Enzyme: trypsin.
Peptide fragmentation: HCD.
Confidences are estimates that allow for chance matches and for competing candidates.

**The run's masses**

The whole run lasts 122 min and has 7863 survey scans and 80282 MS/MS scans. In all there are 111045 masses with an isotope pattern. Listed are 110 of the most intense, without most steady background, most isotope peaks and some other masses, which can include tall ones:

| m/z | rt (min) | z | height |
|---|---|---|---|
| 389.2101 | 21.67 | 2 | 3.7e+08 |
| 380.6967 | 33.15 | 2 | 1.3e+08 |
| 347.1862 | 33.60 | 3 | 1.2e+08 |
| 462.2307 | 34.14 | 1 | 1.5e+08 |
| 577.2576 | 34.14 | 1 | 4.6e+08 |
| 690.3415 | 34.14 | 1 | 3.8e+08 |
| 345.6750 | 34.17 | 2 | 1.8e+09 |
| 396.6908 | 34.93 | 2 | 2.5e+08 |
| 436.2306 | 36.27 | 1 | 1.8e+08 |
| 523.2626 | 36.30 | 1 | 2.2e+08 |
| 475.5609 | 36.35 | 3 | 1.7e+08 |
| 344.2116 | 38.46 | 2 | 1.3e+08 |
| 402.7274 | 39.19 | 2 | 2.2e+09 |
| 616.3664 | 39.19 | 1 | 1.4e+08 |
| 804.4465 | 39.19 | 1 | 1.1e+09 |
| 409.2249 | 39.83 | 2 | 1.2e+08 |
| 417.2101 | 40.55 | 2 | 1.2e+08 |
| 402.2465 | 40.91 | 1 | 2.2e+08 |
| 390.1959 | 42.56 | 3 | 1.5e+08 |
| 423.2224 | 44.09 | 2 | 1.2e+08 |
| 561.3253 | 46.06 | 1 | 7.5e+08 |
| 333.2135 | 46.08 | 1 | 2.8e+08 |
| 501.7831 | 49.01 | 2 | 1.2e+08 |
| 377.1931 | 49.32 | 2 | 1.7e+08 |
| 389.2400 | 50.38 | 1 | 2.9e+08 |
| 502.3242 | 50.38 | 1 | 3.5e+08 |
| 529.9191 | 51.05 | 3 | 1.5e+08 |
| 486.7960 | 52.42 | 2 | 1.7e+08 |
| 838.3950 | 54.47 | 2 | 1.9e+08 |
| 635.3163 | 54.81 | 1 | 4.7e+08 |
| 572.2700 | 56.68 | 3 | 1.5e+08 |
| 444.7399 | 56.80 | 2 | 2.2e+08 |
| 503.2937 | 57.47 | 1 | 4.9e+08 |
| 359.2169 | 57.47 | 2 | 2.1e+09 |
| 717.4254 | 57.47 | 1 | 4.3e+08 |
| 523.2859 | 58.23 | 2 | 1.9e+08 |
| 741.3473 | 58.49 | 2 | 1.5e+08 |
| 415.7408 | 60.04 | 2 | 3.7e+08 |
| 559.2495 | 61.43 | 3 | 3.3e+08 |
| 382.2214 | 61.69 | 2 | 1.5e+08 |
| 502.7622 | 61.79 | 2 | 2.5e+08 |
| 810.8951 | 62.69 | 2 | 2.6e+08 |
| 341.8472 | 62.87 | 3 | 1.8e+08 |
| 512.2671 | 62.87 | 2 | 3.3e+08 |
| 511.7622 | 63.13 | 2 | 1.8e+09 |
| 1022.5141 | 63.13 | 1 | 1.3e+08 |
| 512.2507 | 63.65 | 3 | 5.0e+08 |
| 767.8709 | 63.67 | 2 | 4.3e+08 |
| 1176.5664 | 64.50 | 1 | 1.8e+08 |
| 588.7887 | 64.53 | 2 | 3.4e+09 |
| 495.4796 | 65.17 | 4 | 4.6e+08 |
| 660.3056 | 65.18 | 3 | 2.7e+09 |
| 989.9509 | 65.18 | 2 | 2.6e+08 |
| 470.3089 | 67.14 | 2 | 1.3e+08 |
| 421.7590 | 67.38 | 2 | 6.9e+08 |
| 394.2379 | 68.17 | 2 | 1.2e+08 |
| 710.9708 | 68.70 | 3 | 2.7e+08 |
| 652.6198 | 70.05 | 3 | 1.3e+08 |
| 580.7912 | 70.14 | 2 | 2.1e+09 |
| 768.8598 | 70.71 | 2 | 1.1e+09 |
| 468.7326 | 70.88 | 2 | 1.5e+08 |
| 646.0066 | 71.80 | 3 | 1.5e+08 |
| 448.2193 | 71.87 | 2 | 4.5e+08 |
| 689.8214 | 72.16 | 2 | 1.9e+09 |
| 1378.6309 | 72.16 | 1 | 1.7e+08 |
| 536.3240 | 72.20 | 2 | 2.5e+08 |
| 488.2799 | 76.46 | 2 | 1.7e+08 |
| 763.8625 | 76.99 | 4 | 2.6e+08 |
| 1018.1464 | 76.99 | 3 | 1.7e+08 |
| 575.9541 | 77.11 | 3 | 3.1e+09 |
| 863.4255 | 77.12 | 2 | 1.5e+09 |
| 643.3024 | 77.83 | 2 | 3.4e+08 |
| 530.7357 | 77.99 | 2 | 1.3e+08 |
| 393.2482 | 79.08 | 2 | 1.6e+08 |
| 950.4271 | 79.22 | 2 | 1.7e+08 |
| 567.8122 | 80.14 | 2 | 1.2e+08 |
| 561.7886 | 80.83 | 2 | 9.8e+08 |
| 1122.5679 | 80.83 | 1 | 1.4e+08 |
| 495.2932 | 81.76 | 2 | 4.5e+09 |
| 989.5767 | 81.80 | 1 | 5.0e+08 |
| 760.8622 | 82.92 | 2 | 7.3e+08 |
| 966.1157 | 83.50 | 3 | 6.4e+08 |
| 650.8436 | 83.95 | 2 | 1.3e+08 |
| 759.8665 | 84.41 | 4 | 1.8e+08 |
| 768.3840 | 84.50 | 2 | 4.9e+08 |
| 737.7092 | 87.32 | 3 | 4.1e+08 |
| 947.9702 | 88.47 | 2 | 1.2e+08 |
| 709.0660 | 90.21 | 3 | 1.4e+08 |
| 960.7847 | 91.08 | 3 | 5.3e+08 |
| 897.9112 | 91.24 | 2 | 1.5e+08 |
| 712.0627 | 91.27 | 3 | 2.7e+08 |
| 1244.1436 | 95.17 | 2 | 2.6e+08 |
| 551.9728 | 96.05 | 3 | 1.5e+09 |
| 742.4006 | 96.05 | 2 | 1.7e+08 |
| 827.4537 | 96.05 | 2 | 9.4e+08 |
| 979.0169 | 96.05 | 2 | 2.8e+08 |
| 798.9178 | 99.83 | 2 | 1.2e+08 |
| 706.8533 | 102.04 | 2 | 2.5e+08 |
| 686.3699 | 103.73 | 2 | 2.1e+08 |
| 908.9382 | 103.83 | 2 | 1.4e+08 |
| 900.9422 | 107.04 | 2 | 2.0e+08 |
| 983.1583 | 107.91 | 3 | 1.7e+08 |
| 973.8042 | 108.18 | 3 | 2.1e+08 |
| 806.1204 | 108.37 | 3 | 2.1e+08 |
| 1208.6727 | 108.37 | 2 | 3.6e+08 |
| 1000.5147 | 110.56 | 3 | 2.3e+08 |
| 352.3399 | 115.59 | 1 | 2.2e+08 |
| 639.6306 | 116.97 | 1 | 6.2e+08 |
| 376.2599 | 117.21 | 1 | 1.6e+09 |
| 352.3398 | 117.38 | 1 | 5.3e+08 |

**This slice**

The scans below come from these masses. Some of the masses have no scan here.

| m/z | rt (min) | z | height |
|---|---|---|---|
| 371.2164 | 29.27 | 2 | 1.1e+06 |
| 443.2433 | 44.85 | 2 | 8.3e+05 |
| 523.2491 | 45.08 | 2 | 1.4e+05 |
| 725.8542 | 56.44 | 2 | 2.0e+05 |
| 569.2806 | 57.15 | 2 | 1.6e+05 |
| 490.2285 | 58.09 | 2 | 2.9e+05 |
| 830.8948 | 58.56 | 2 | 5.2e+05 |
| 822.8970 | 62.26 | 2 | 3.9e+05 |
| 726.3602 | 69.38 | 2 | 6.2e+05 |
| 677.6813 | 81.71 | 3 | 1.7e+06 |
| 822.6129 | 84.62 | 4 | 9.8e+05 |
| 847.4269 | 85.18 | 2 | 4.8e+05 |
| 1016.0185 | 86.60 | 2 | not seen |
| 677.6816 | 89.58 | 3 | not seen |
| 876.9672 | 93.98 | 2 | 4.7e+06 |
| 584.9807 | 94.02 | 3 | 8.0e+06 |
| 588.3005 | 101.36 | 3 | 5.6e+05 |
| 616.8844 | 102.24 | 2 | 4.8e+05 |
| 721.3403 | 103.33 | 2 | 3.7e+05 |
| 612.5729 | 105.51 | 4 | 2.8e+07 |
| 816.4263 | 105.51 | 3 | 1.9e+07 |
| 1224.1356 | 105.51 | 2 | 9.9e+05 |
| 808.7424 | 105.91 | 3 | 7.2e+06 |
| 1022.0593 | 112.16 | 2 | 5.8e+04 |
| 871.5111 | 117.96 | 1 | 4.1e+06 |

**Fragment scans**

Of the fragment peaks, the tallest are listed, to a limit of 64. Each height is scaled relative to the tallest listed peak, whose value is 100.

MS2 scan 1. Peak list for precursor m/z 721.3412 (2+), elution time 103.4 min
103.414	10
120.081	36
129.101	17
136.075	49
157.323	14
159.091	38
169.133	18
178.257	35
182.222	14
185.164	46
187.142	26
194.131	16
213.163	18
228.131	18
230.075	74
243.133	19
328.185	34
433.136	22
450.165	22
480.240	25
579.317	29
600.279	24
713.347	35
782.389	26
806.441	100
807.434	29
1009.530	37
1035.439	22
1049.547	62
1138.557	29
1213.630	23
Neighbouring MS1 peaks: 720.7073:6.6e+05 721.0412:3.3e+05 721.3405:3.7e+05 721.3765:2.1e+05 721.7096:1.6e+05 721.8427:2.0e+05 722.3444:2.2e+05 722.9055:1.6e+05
Interpretation: DNYGWGAVVDFAK [confident, 99%]
Peak labels:
- y8, 806.441
- b2, 230.075
- y10, 1049.547
- Y immonium, 136.075
- W immonium, 159.091
- F immonium, 120.081
- y5, 579.317
- y4, 480.240
- b4-NH3, 433.136
- b4, 450.165
- y1-H2O, 129.101

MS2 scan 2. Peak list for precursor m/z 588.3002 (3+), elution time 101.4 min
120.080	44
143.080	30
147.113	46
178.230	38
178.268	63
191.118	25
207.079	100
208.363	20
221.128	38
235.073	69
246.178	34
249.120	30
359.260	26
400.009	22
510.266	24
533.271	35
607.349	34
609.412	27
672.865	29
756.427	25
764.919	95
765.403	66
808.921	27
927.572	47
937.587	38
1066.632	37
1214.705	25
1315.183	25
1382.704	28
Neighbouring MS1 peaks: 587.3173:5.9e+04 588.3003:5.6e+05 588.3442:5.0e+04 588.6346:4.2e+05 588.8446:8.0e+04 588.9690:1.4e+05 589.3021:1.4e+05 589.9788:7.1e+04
Interpretation: M[+15.9949]SPSMFETINHLIVK [confident, 99%]
Peak labels:
- a2, 207.079
- y13++, 764.919
- b2, 235.073
- y1, 147.113
- F immonium, 120.080
- y8, 937.587
- y9, 1066.632
- y10++, 607.349
- y2, 246.178
- y11++, 672.865
- y5, 609.412
- y3, 359.260

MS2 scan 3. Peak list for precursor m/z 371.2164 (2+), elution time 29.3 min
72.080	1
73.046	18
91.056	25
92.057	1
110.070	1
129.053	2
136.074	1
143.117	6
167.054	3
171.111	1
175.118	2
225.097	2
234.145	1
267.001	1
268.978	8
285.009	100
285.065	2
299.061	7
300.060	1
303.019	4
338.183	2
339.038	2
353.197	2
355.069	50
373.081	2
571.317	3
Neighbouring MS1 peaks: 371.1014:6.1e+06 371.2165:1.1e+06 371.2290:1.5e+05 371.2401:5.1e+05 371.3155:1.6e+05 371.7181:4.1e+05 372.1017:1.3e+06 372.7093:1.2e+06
Interpretation: AVTVHSK [likely, 70%]
Peak labels:
- a2, 143.117
- y5, 571.317
- y3-H2O, 353.197
- V immonium, 72.080
- H immonium, 110.070
- b2, 171.111
- y2, 234.145

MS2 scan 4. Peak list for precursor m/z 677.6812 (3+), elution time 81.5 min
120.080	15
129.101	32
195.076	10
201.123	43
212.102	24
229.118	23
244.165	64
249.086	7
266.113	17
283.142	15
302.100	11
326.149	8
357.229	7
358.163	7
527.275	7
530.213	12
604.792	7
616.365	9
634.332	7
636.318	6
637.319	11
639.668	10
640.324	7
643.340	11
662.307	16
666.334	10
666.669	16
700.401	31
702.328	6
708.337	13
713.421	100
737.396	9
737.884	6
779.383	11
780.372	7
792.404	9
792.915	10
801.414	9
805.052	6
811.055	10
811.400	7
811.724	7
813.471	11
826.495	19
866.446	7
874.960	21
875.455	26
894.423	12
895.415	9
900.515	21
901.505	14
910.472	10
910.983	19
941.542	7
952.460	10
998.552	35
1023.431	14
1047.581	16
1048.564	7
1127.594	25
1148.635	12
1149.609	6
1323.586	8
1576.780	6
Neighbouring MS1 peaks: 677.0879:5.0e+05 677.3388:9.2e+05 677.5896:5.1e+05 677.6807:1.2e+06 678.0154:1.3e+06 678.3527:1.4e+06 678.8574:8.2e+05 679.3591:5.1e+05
Interpretation: NPAFQTSHTFSIGSQALPK [confident, 99%]
Peak labels:
- y2, 244.165
- y1-H2O, 129.101
- y7, 700.401
- y16++ M+1, 875.455
- b2, 212.102
- y9, 900.515
- y16++, 874.960
- b3-NH3, 266.113
- y10, 1047.581
- F immonium, 120.080
- b3, 283.142
- b17++, 894.423
- y11, 1148.635
- y12++, 643.340
- y8, 813.471
- y17++, 910.472
- y18+++, 639.668
- y15-NH3++, 792.915
- b2-NH3, 195.076
- b12++, 666.334
- y15-H2O++, 792.404
- y15++, 801.414
- y14++, 737.396
- TSH internal, 326.149
- y16-NH3++, 866.446
- y12-H2O++, 634.332

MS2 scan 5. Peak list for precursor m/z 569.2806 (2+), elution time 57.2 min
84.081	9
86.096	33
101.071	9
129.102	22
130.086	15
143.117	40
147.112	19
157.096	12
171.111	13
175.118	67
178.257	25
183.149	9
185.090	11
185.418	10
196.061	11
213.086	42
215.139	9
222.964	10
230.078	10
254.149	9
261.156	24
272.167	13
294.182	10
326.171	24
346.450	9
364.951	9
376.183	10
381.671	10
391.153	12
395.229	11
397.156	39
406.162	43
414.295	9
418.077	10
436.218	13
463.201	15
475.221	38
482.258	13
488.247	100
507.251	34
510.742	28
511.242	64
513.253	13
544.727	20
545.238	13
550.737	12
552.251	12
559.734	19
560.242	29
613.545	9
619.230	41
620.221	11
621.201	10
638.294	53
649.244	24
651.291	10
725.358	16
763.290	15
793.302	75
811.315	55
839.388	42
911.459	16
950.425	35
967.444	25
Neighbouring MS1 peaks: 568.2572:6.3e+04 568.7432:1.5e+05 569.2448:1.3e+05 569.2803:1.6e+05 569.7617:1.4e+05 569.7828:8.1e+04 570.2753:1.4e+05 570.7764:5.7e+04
Interpretation: GLQNNESTFK [confident, 99%]
Peak labels:
- b6-H2O, 638.294
- y7, 839.388
- a2, 143.117
- y8-H2O++, 475.221
- y8-NH3, 950.425
- L/I immonium, 86.096
- y8, 967.444
- y1-H2O, 129.102
- y1, 147.112
- y6, 725.358
- y1-NH3, 130.086
- b2, 171.111
- y4, 482.258
- y3, 395.229
- y2, 294.182
- K-NH3 immonium, 84.081
- Q immonium, 101.071

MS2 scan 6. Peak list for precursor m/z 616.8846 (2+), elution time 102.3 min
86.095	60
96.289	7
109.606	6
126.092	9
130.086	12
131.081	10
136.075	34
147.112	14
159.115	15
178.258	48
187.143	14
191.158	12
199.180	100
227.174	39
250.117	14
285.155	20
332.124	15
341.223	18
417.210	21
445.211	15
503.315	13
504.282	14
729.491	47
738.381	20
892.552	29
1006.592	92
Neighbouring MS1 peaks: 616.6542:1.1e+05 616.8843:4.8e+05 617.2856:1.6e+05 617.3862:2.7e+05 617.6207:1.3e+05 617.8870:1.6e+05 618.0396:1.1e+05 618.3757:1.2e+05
Interpretation: IINYILTAALK [confident, 99%]
Peak labels:
- a2, 199.180
- y9, 1006.592
- L/I immonium, 86.095
- y7, 729.491
- b2, 227.174
- Y immonium, 136.075
- y8, 892.552
- b3, 341.223
- b4, 504.282
- y1, 147.112
- y5, 503.315
- y1-NH3, 130.086

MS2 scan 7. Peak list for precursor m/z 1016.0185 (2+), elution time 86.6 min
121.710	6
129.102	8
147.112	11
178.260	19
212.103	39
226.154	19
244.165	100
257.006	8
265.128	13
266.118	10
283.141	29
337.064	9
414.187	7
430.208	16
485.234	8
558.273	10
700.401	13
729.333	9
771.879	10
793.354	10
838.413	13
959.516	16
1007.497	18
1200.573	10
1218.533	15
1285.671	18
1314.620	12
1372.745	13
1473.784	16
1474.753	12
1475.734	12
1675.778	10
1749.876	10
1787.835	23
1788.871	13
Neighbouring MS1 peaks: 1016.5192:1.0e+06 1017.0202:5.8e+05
The same neutral mass as scan 4, in a different charge state, but 5 min later. The peaks in common include scan 4's b2, b3, y2 and y7.
Interpretation: NPAFQTSHTFSIGSQALPK [confident, 99%]
Peak labels:
- y2, 244.165
- b2, 212.103
- b3, 283.141
- y2-H2O, 226.154
- p-NH3++, 1007.497
- y12, 1285.671
- y14, 1473.784
- b4, 430.208
- b11, 1218.533
- b3-H2O, 265.128
- y7, 700.401
- y13, 1372.745
- b12-NH3, 1314.620
- y1, 147.112
- b3-NH3, 266.118
- b5, 558.273
- b7-NH3, 729.333
- y1-H2O, 129.102

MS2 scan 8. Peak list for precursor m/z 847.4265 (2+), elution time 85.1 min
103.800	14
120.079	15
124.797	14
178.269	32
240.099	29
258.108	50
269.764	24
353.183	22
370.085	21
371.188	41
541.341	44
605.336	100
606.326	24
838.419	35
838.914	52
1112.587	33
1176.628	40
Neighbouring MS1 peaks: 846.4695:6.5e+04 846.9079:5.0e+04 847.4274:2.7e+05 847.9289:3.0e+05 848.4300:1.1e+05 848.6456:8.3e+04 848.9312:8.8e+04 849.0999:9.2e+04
Interpretation: QEIFTDQNLPLM[+15.9949]TK [possible, 60%]
Peak labels:
- y5, 605.336
- p-NH3++, 838.914
- b2, 258.108
- b3, 371.188
- p-H2O++, 838.419
- b2-H2O, 240.099
- b3-H2O, 353.183
- F immonium, 120.079

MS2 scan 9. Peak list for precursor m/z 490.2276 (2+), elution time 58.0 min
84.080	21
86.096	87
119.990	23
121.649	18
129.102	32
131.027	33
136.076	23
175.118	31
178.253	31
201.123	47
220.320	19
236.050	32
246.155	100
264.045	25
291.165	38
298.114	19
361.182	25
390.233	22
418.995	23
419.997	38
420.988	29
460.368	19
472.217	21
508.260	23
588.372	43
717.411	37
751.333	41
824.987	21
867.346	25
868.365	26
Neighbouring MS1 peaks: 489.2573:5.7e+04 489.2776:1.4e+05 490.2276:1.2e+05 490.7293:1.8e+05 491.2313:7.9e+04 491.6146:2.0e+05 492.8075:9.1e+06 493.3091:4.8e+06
Interpretation: IDNEFN[+0.9840]AR [confident, 98%]
Peak labels:
- y2, 246.155
- L/I immonium, 86.096
- a2, 201.123
- y6, 751.333
- y1, 175.118
- y3, 361.182

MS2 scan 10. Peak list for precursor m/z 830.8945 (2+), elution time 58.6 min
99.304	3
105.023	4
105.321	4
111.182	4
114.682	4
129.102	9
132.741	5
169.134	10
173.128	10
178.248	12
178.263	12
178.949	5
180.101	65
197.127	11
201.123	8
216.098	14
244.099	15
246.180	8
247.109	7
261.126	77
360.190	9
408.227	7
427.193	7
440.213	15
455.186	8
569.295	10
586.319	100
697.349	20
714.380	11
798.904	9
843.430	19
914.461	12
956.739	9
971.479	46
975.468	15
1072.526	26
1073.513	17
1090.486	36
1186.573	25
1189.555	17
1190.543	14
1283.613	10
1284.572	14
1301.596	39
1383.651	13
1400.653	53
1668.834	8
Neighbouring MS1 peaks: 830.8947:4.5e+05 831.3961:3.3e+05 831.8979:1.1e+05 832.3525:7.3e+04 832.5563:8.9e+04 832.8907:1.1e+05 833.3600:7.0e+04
Interpretation: IM[+15.9949]VDNTGAEQPENVK [confident, 99%]
Peak labels:
- y5, 586.319
- b2, 261.126
- y13, 1400.653
- y9, 971.479
- y12, 1301.596
- y10, 1072.526
- y11, 1186.573
- y6-NH3, 697.349
- y7, 843.430
- PENV internal, 440.213
- NT internal, 216.098
- y12-NH3, 1284.572
- y13-NH3, 1383.651
- y8, 914.461
- y6, 714.380
- b2-CH4SO, 197.127
- y5-NH3, 569.295
- b3, 360.190
- y1-H2O, 129.102
- y2, 246.180
- M[+15.9949]V internal, 247.109

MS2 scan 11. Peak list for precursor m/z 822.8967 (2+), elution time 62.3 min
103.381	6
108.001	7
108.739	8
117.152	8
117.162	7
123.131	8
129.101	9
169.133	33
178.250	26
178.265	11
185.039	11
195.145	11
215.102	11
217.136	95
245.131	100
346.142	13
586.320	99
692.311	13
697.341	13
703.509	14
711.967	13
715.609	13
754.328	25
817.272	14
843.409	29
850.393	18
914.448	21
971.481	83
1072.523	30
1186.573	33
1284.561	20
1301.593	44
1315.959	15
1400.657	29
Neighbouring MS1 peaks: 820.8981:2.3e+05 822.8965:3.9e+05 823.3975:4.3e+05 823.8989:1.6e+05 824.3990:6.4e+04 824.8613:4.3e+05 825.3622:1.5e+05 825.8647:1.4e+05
Compared with scan 10, the neutral mass is about 16.00 Da lighter. Shared peaks include that scan's y5, y8, y9, y10, y11, y12 and y13. Moved by the same mass: that scan's b2 to 245.131.
Interpretation: IMVDNTGAEQPENVK [confident, 99%]
Peak labels:
- b2, 245.131
- y5, 586.320
- a2, 217.136
- y9, 971.481
- y12, 1301.593
- y11, 1186.573
- y10, 1072.523
- y13, 1400.657
- y7, 843.409
- y8, 914.448
- y12-NH3, 1284.561
- MVD internal, 346.142
- y13-NH3++, 692.311
- y6-NH3, 697.341
- VD internal, 215.102
- y1-H2O, 129.101

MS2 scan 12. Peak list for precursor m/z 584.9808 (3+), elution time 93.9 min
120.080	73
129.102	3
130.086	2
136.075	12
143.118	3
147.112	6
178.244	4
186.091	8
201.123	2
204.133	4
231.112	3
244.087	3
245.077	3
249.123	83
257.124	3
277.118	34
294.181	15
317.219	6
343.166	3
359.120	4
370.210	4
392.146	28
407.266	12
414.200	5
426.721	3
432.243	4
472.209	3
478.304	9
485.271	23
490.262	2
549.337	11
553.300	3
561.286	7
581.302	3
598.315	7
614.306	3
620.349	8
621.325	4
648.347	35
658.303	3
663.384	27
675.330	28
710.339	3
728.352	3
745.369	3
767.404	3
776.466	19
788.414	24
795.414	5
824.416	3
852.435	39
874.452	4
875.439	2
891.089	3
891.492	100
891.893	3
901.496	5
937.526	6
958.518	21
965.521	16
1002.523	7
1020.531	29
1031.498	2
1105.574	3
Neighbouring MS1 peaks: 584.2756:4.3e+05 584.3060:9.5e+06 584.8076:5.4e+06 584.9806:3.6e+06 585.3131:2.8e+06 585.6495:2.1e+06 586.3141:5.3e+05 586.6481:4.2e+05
Interpretation: RVTQYFGLLNEDLGK [confident, 99%]
Peak labels:
- b2-NH3++, 120.080
- b7, 852.435
- b5, 648.347
- y6, 675.330
- y7, 788.414
- y9, 958.518
- b8, 965.521
- Y immonium, 136.075
- a5, 620.349
- y5, 561.286
- y1, 147.112
- a8, 937.526
- y3, 317.219
- b6, 795.414
- y8, 901.496
- y2, 204.133
- y4, 432.243
- NED internal, 359.120
- y6-NH3, 658.303
- y1-H2O, 129.102
- b7++, 426.721
- y10++, 553.300
- y1-NH3, 130.086

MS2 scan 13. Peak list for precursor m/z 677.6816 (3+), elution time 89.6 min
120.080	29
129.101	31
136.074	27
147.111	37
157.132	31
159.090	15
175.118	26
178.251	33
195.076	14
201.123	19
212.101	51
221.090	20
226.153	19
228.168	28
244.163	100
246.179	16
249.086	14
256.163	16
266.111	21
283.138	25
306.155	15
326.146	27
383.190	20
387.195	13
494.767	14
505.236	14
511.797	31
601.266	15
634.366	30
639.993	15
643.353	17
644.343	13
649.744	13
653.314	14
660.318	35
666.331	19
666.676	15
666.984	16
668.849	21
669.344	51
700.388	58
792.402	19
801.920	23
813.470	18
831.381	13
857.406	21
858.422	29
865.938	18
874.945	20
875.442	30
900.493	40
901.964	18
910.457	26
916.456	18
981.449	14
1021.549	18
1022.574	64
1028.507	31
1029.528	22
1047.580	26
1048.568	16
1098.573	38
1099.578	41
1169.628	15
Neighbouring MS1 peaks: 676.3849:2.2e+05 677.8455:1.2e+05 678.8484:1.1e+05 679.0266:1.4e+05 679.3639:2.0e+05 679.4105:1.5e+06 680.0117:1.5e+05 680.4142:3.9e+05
Same neutral mass as scan 7, at another charge, but 3 min later. Shared peaks include scan 7's b2, b3, y1, y2 and y7.
Interpretation: NPAFQTSHTFSIGSQALPK [probable, 90%]
Peak labels:
- y2, 244.163
- y7, 700.388
- b2, 212.101
- y9, 900.493
- y1, 147.111
- y1-H2O, 129.101
- y16++ M+1, 875.442
- F immonium, 120.080
- y17++, 910.457
- y10, 1047.580
- b3, 283.138
- b3-NH3, 266.111
- y16++, 874.945
- b12++, 666.331
- y15-H2O++, 792.402
- y2-H2O, 226.153
- y16-H2O++, 865.938
- y8, 813.470
- y17-NH3++, 901.964
- y12++, 643.353
- b11-NH3++, 601.266
- b2-NH3, 195.076

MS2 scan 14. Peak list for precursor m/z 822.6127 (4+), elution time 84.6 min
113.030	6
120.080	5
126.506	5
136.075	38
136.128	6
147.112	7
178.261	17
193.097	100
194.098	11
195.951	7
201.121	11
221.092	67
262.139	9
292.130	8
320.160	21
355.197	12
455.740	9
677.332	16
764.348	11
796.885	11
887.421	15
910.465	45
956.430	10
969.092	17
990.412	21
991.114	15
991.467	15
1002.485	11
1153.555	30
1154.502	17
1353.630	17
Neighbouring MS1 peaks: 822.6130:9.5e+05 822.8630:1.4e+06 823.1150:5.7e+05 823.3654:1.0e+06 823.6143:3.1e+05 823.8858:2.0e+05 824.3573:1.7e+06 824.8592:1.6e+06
Interpretation: GYVTDM[+15.9949]QHYQEM[+15.9949]YQQSINEPEKFFDK [probable, 90%]
Peak labels:
- a2, 193.097
- b2, 221.092
- y7, 910.465
- Y immonium, 136.075
- y9, 1153.555
- b3, 320.160
- y11++, 677.332
- PEK internal, 355.197
- VT internal, 201.121
- a2 M+1, 194.098
- y13-NH3++, 796.885
- y22+++, 956.430
- y2, 262.139
- y7++, 455.740
- YQ internal, 292.130
- y1, 147.112
- F immonium, 120.080

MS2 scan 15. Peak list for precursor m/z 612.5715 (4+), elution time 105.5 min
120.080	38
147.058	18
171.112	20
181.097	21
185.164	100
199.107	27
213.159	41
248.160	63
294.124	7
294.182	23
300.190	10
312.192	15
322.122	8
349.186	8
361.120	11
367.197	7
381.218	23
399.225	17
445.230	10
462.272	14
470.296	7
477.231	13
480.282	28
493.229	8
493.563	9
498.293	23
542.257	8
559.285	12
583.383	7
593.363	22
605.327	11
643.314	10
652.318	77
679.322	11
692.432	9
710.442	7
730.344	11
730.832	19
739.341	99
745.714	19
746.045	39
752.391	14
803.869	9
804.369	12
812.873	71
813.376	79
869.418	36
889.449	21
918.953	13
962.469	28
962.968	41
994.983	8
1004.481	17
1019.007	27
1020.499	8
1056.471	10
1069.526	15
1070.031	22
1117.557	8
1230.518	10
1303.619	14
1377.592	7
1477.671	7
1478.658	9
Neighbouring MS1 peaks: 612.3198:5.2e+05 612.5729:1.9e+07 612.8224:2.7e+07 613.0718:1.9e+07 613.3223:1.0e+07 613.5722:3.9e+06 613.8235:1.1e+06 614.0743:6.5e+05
Interpretation: VLPTLSVLFC[+71.0371]GEIDHFKNDTK [probable, 90%]
Peak labels:
- a2, 185.164
- y12++, 739.341
- y13++ M+1, 813.376
- y11++, 652.318
- y13++, 812.873
- y2, 248.160
- y16++ M+1, 962.968
- b2, 213.159
- y19+++ M+1, 746.045
- F immonium, 120.080
- y14++, 869.418
- y16++, 962.469
- PT internal, 199.107
- y17++, 1019.007
- PTLSV internal, 498.293
- LPT-H2O internal, 294.182
- b6-H2O, 593.363
- y18++ M+1, 1070.031
- PT-H2O internal, 181.097
- y7, 889.449
- PT-CO internal, 171.112
- y19+++, 745.714
- y12-NH3++, 730.832
- PTLS internal, 399.225
- y8, 1004.481
- LPT internal, 312.192
- y18++, 1069.526
- y6, 752.391
- y11, 1303.619
- y15++, 918.953
- y4, 477.231
- y13-NH3++, 804.369
- y9++, 559.285
- y5, 605.327
- y12-H2O++, 730.344
- C[+71.0371]GE internal, 361.120
- y11-H2O++, 643.314
- y7++, 445.230
- LSV internal, 300.190
- y13-H2O++, 803.869
- b7-H2O, 692.432
- y12+++ M+1, 493.563
- y9, 1117.557
- y12+++, 493.229
- y13+++, 542.257
- FC[+71.0371] internal, 322.122
- y12, 1477.671
- b7, 710.442
- FC[+71.0371]-CO internal, 294.124

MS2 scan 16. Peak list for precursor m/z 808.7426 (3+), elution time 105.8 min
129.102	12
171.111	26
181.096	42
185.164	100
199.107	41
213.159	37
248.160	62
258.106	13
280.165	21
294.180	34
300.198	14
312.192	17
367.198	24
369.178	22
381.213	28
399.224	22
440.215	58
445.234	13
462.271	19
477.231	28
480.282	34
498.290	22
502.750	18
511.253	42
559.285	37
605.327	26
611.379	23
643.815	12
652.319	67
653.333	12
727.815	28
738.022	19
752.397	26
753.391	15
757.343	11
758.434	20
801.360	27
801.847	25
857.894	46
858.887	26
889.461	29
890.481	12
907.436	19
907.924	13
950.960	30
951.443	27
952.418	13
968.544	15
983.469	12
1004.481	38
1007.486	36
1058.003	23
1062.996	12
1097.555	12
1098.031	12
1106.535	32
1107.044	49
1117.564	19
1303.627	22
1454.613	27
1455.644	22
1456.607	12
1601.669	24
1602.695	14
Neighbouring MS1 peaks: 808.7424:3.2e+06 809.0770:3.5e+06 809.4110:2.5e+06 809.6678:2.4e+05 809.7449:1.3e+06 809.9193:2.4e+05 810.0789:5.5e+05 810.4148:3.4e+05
Interpretation: VLPTLSVLFC[+47.9847]GEIDHFKNDTK [possible, 40%]
Peak labels:
- a2, 185.164
- y11++, 652.319
- y2, 248.160
- y19++ M+1, 1107.044
- y14++, 857.894
- PT-H2O internal, 181.096
- PT internal, 199.107
- y8, 1004.481
- y9++, 559.285
- b2, 213.159
- y17++, 1007.486
- LPT-H2O internal, 294.180
- y19++, 1106.535
- y7, 889.461
- y12++, 727.815
- y4, 477.231
- y13++, 801.360
- y12, 1454.613
- y6, 752.397
- y5, 605.327
- PT-CO internal, 171.111
- y13, 1601.669
- b6, 611.379
- y18++, 1058.003
- PTLSV internal, 498.290
- PTLS internal, 399.224
- y11, 1303.627
- y15++, 907.436
- y9, 1117.564
- y19+++, 738.022
- y8++, 502.750
- LPT internal, 312.192
- y7++, 445.234
- y19-NH3++, 1098.031
- y1-H2O, 129.102
- y11-NH3++, 643.815

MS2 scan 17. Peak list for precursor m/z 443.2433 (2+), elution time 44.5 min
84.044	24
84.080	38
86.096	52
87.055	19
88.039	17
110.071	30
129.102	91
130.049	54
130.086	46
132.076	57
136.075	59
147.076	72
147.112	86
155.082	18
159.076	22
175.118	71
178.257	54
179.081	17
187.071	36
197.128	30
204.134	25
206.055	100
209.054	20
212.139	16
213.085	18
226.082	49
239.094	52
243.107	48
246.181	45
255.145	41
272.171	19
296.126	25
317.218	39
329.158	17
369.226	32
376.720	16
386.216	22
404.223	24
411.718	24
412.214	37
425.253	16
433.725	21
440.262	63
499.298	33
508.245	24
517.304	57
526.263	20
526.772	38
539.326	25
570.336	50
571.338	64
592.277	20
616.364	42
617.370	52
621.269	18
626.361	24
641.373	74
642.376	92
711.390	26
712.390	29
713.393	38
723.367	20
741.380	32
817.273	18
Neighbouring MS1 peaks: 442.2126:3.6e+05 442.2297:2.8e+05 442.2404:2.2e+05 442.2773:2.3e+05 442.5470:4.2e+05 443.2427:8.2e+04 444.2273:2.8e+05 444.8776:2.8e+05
Interpretation: ATSSVAPPR [probable, 90%]
Peak labels:
- y1, 175.118
- y4, 440.262
- y2-NH3, 255.145
- y7, 713.393
- y3, 369.226
- y5, 539.326
- y6, 626.361
- y2, 272.171
- b2-H2O, 155.082

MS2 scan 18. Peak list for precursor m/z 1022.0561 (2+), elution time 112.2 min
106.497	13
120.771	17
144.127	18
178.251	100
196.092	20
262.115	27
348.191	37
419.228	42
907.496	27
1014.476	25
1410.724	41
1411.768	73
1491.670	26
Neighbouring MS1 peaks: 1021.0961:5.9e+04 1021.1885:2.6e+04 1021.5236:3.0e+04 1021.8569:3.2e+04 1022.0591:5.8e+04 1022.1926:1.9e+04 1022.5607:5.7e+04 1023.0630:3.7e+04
Interpretation: SFIAITPSLVDFTIDYLK [possible, 60%]
Peak labels:
- b4, 419.228
- y12, 1410.724
- b3, 348.191

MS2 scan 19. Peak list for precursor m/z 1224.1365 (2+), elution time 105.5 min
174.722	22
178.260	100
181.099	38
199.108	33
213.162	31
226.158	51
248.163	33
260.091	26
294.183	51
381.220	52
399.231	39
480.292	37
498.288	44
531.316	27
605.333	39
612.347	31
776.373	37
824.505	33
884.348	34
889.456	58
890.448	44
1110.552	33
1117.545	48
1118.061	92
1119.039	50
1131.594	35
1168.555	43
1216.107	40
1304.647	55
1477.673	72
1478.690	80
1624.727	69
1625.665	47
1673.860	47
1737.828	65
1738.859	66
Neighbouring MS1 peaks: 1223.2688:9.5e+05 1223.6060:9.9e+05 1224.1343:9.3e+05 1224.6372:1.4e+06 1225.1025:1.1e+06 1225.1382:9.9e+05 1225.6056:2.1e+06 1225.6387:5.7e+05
Same neutral mass as scan 15, in a different charge state and at about the same time. Recurring here: that scan's b2, y2, y5, y7, y9 and y12.
Interpretation: VLPTLSVLFC[+71.0371]GEIDHFKNDTK [probable, 90%]
Peak labels:
- y19++, 1118.061
- y12, 1477.673
- y13, 1624.727
- y14, 1737.828
- y7, 889.456
- y9, 1117.545
- y5, 605.333
- y2, 248.163
- b2, 213.162

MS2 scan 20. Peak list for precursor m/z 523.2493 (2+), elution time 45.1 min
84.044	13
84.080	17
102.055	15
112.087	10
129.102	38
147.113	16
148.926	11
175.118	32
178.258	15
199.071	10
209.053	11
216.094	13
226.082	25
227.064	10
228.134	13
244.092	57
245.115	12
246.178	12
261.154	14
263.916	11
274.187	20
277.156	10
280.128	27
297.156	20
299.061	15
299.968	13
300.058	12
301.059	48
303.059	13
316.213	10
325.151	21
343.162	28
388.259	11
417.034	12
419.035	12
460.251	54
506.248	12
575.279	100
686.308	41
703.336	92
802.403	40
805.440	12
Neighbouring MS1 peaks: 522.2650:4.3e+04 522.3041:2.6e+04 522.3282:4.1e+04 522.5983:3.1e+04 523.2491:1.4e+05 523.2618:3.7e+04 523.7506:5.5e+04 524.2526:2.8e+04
Interpretation: ENVQN[+0.9840]GEVR [confident, 99%]
Peak labels:
- y5, 575.279
- y6, 703.336
- b2, 244.092
- y4, 460.251
- y6-NH3, 686.308
- y7, 802.403
- y1, 175.118
- b3, 343.162
- b2-H2O, 226.082
- b3-H2O, 325.151
- y2, 274.187
- a1, 102.055
- E-H2O immonium, 84.044
- a2, 216.094
- VQ internal, 228.134
- b2-NH3, 227.064
- R-NH3 immonium, 112.087

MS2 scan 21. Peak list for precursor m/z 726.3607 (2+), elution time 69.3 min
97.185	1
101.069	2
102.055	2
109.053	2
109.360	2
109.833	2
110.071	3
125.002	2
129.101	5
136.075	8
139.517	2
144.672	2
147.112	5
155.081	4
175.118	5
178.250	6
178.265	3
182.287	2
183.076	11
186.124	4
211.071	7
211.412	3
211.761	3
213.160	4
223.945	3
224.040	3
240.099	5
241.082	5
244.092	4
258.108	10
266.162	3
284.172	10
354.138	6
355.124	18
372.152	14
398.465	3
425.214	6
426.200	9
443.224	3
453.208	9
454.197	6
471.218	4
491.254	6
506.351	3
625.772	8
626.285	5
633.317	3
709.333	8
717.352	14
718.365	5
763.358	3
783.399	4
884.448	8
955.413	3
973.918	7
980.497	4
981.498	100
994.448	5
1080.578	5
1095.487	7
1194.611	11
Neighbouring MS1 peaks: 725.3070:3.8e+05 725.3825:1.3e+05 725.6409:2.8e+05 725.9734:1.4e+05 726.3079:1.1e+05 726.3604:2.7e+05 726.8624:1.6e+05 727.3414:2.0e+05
Interpretation: QENVPTSYTSGLR [confident, 99%]
Peak labels:
- y9, 981.498
- b3-NH3, 355.124
- b3, 372.152
- p-H2O++, 717.352
- y11, 1194.611
- b2, 258.108
- b4-H2O, 453.208
- y8, 884.448
- Y immonium, 136.075
- b4-NH3, 454.197
- y9++, 491.254
- b3-H2O, 354.138
- b2-NH3, 241.082
- y1, 175.118
- y10, 1080.578
- b2-H2O, 240.099
- y7, 783.399
- b4, 471.218
- EN internal, 244.092
- a4, 443.224
- a1, 101.069
- E immonium, 102.055

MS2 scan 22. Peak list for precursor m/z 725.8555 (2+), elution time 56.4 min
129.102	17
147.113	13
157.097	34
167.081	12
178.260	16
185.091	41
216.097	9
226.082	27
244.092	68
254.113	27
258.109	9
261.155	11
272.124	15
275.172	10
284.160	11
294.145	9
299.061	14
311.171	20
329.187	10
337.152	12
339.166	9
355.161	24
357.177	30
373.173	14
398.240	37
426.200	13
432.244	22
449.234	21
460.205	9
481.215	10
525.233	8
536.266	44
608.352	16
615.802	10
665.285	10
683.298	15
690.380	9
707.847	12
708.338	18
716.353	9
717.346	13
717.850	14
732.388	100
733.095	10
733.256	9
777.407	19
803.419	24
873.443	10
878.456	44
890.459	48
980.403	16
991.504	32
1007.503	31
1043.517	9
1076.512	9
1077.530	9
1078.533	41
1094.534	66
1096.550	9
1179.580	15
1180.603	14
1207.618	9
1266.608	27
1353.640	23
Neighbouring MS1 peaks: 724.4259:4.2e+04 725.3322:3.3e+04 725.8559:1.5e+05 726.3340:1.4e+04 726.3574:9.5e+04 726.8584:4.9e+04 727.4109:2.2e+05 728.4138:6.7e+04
Interpretation: ENISETSTNSLQK [confident, 99%]
Peak labels:
- b2, 244.092
- y10, 1094.534
- y8, 878.456
- y9, 1007.503
- b3, 357.177
- b2-H2O, 226.082
- y7, 777.407
- y1-H2O, 129.102
- p-NH3++ M+1, 717.850
- p-NH3++, 717.346
- y1, 147.113
- b4-H2O, 426.200
- y2, 275.172
- y6, 690.380
- y11, 1207.618
- b3-H2O, 339.166
- a2, 216.097

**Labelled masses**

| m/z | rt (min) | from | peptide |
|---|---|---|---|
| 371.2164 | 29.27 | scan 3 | AVTVHSK (uncertain) |
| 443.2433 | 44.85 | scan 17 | ATSSVAPPR |
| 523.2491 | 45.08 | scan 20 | ENVQN[+0.9840]GEVR |
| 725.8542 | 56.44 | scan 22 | ENISETSTNSLQK |
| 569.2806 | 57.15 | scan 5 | GLQNNESTFK |
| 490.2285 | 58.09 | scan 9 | IDNEFN[+0.9840]AR |
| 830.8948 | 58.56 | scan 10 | IM[+15.9949]VDNTGAEQPENVK |
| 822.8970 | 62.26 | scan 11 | IMVDNTGAEQPENVK |
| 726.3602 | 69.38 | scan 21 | QENVPTSYTSGLR |
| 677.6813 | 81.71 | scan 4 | NPAFQTSHTFSIGSQALPK |
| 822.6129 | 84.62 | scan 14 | GYVTDM[+15.9949]QHYQEM[+15.9949]YQQSINEPEKFFDK |
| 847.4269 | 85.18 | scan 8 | QEIFTDQNLPLM[+15.9949]TK (uncertain) |
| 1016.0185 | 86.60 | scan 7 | NPAFQTSHTFSIGSQALPK |
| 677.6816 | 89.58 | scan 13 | NPAFQTSHTFSIGSQALPK |
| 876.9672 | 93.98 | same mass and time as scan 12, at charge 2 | RVTQYFGLLNEDLGK |
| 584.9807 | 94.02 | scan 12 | RVTQYFGLLNEDLGK |
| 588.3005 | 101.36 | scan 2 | M[+15.9949]SPSMFETINHLIVK |
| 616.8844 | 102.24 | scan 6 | IINYILTAALK |
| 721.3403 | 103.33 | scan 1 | DNYGWGAVVDFAK |
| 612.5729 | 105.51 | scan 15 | VLPTLSVLFC[+71.0371]GEIDHFKNDTK |
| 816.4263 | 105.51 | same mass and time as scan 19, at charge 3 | VLPTLSVLFC[+71.0371]GEIDHFKNDTK |
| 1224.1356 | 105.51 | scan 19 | VLPTLSVLFC[+71.0371]GEIDHFKNDTK |
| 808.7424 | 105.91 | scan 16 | VLPTLSVLFC[+47.9847]GEIDHFKNDTK (only a guess) |
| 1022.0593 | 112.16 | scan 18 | SFIAITPSLVDFTIDYLK (uncertain) |
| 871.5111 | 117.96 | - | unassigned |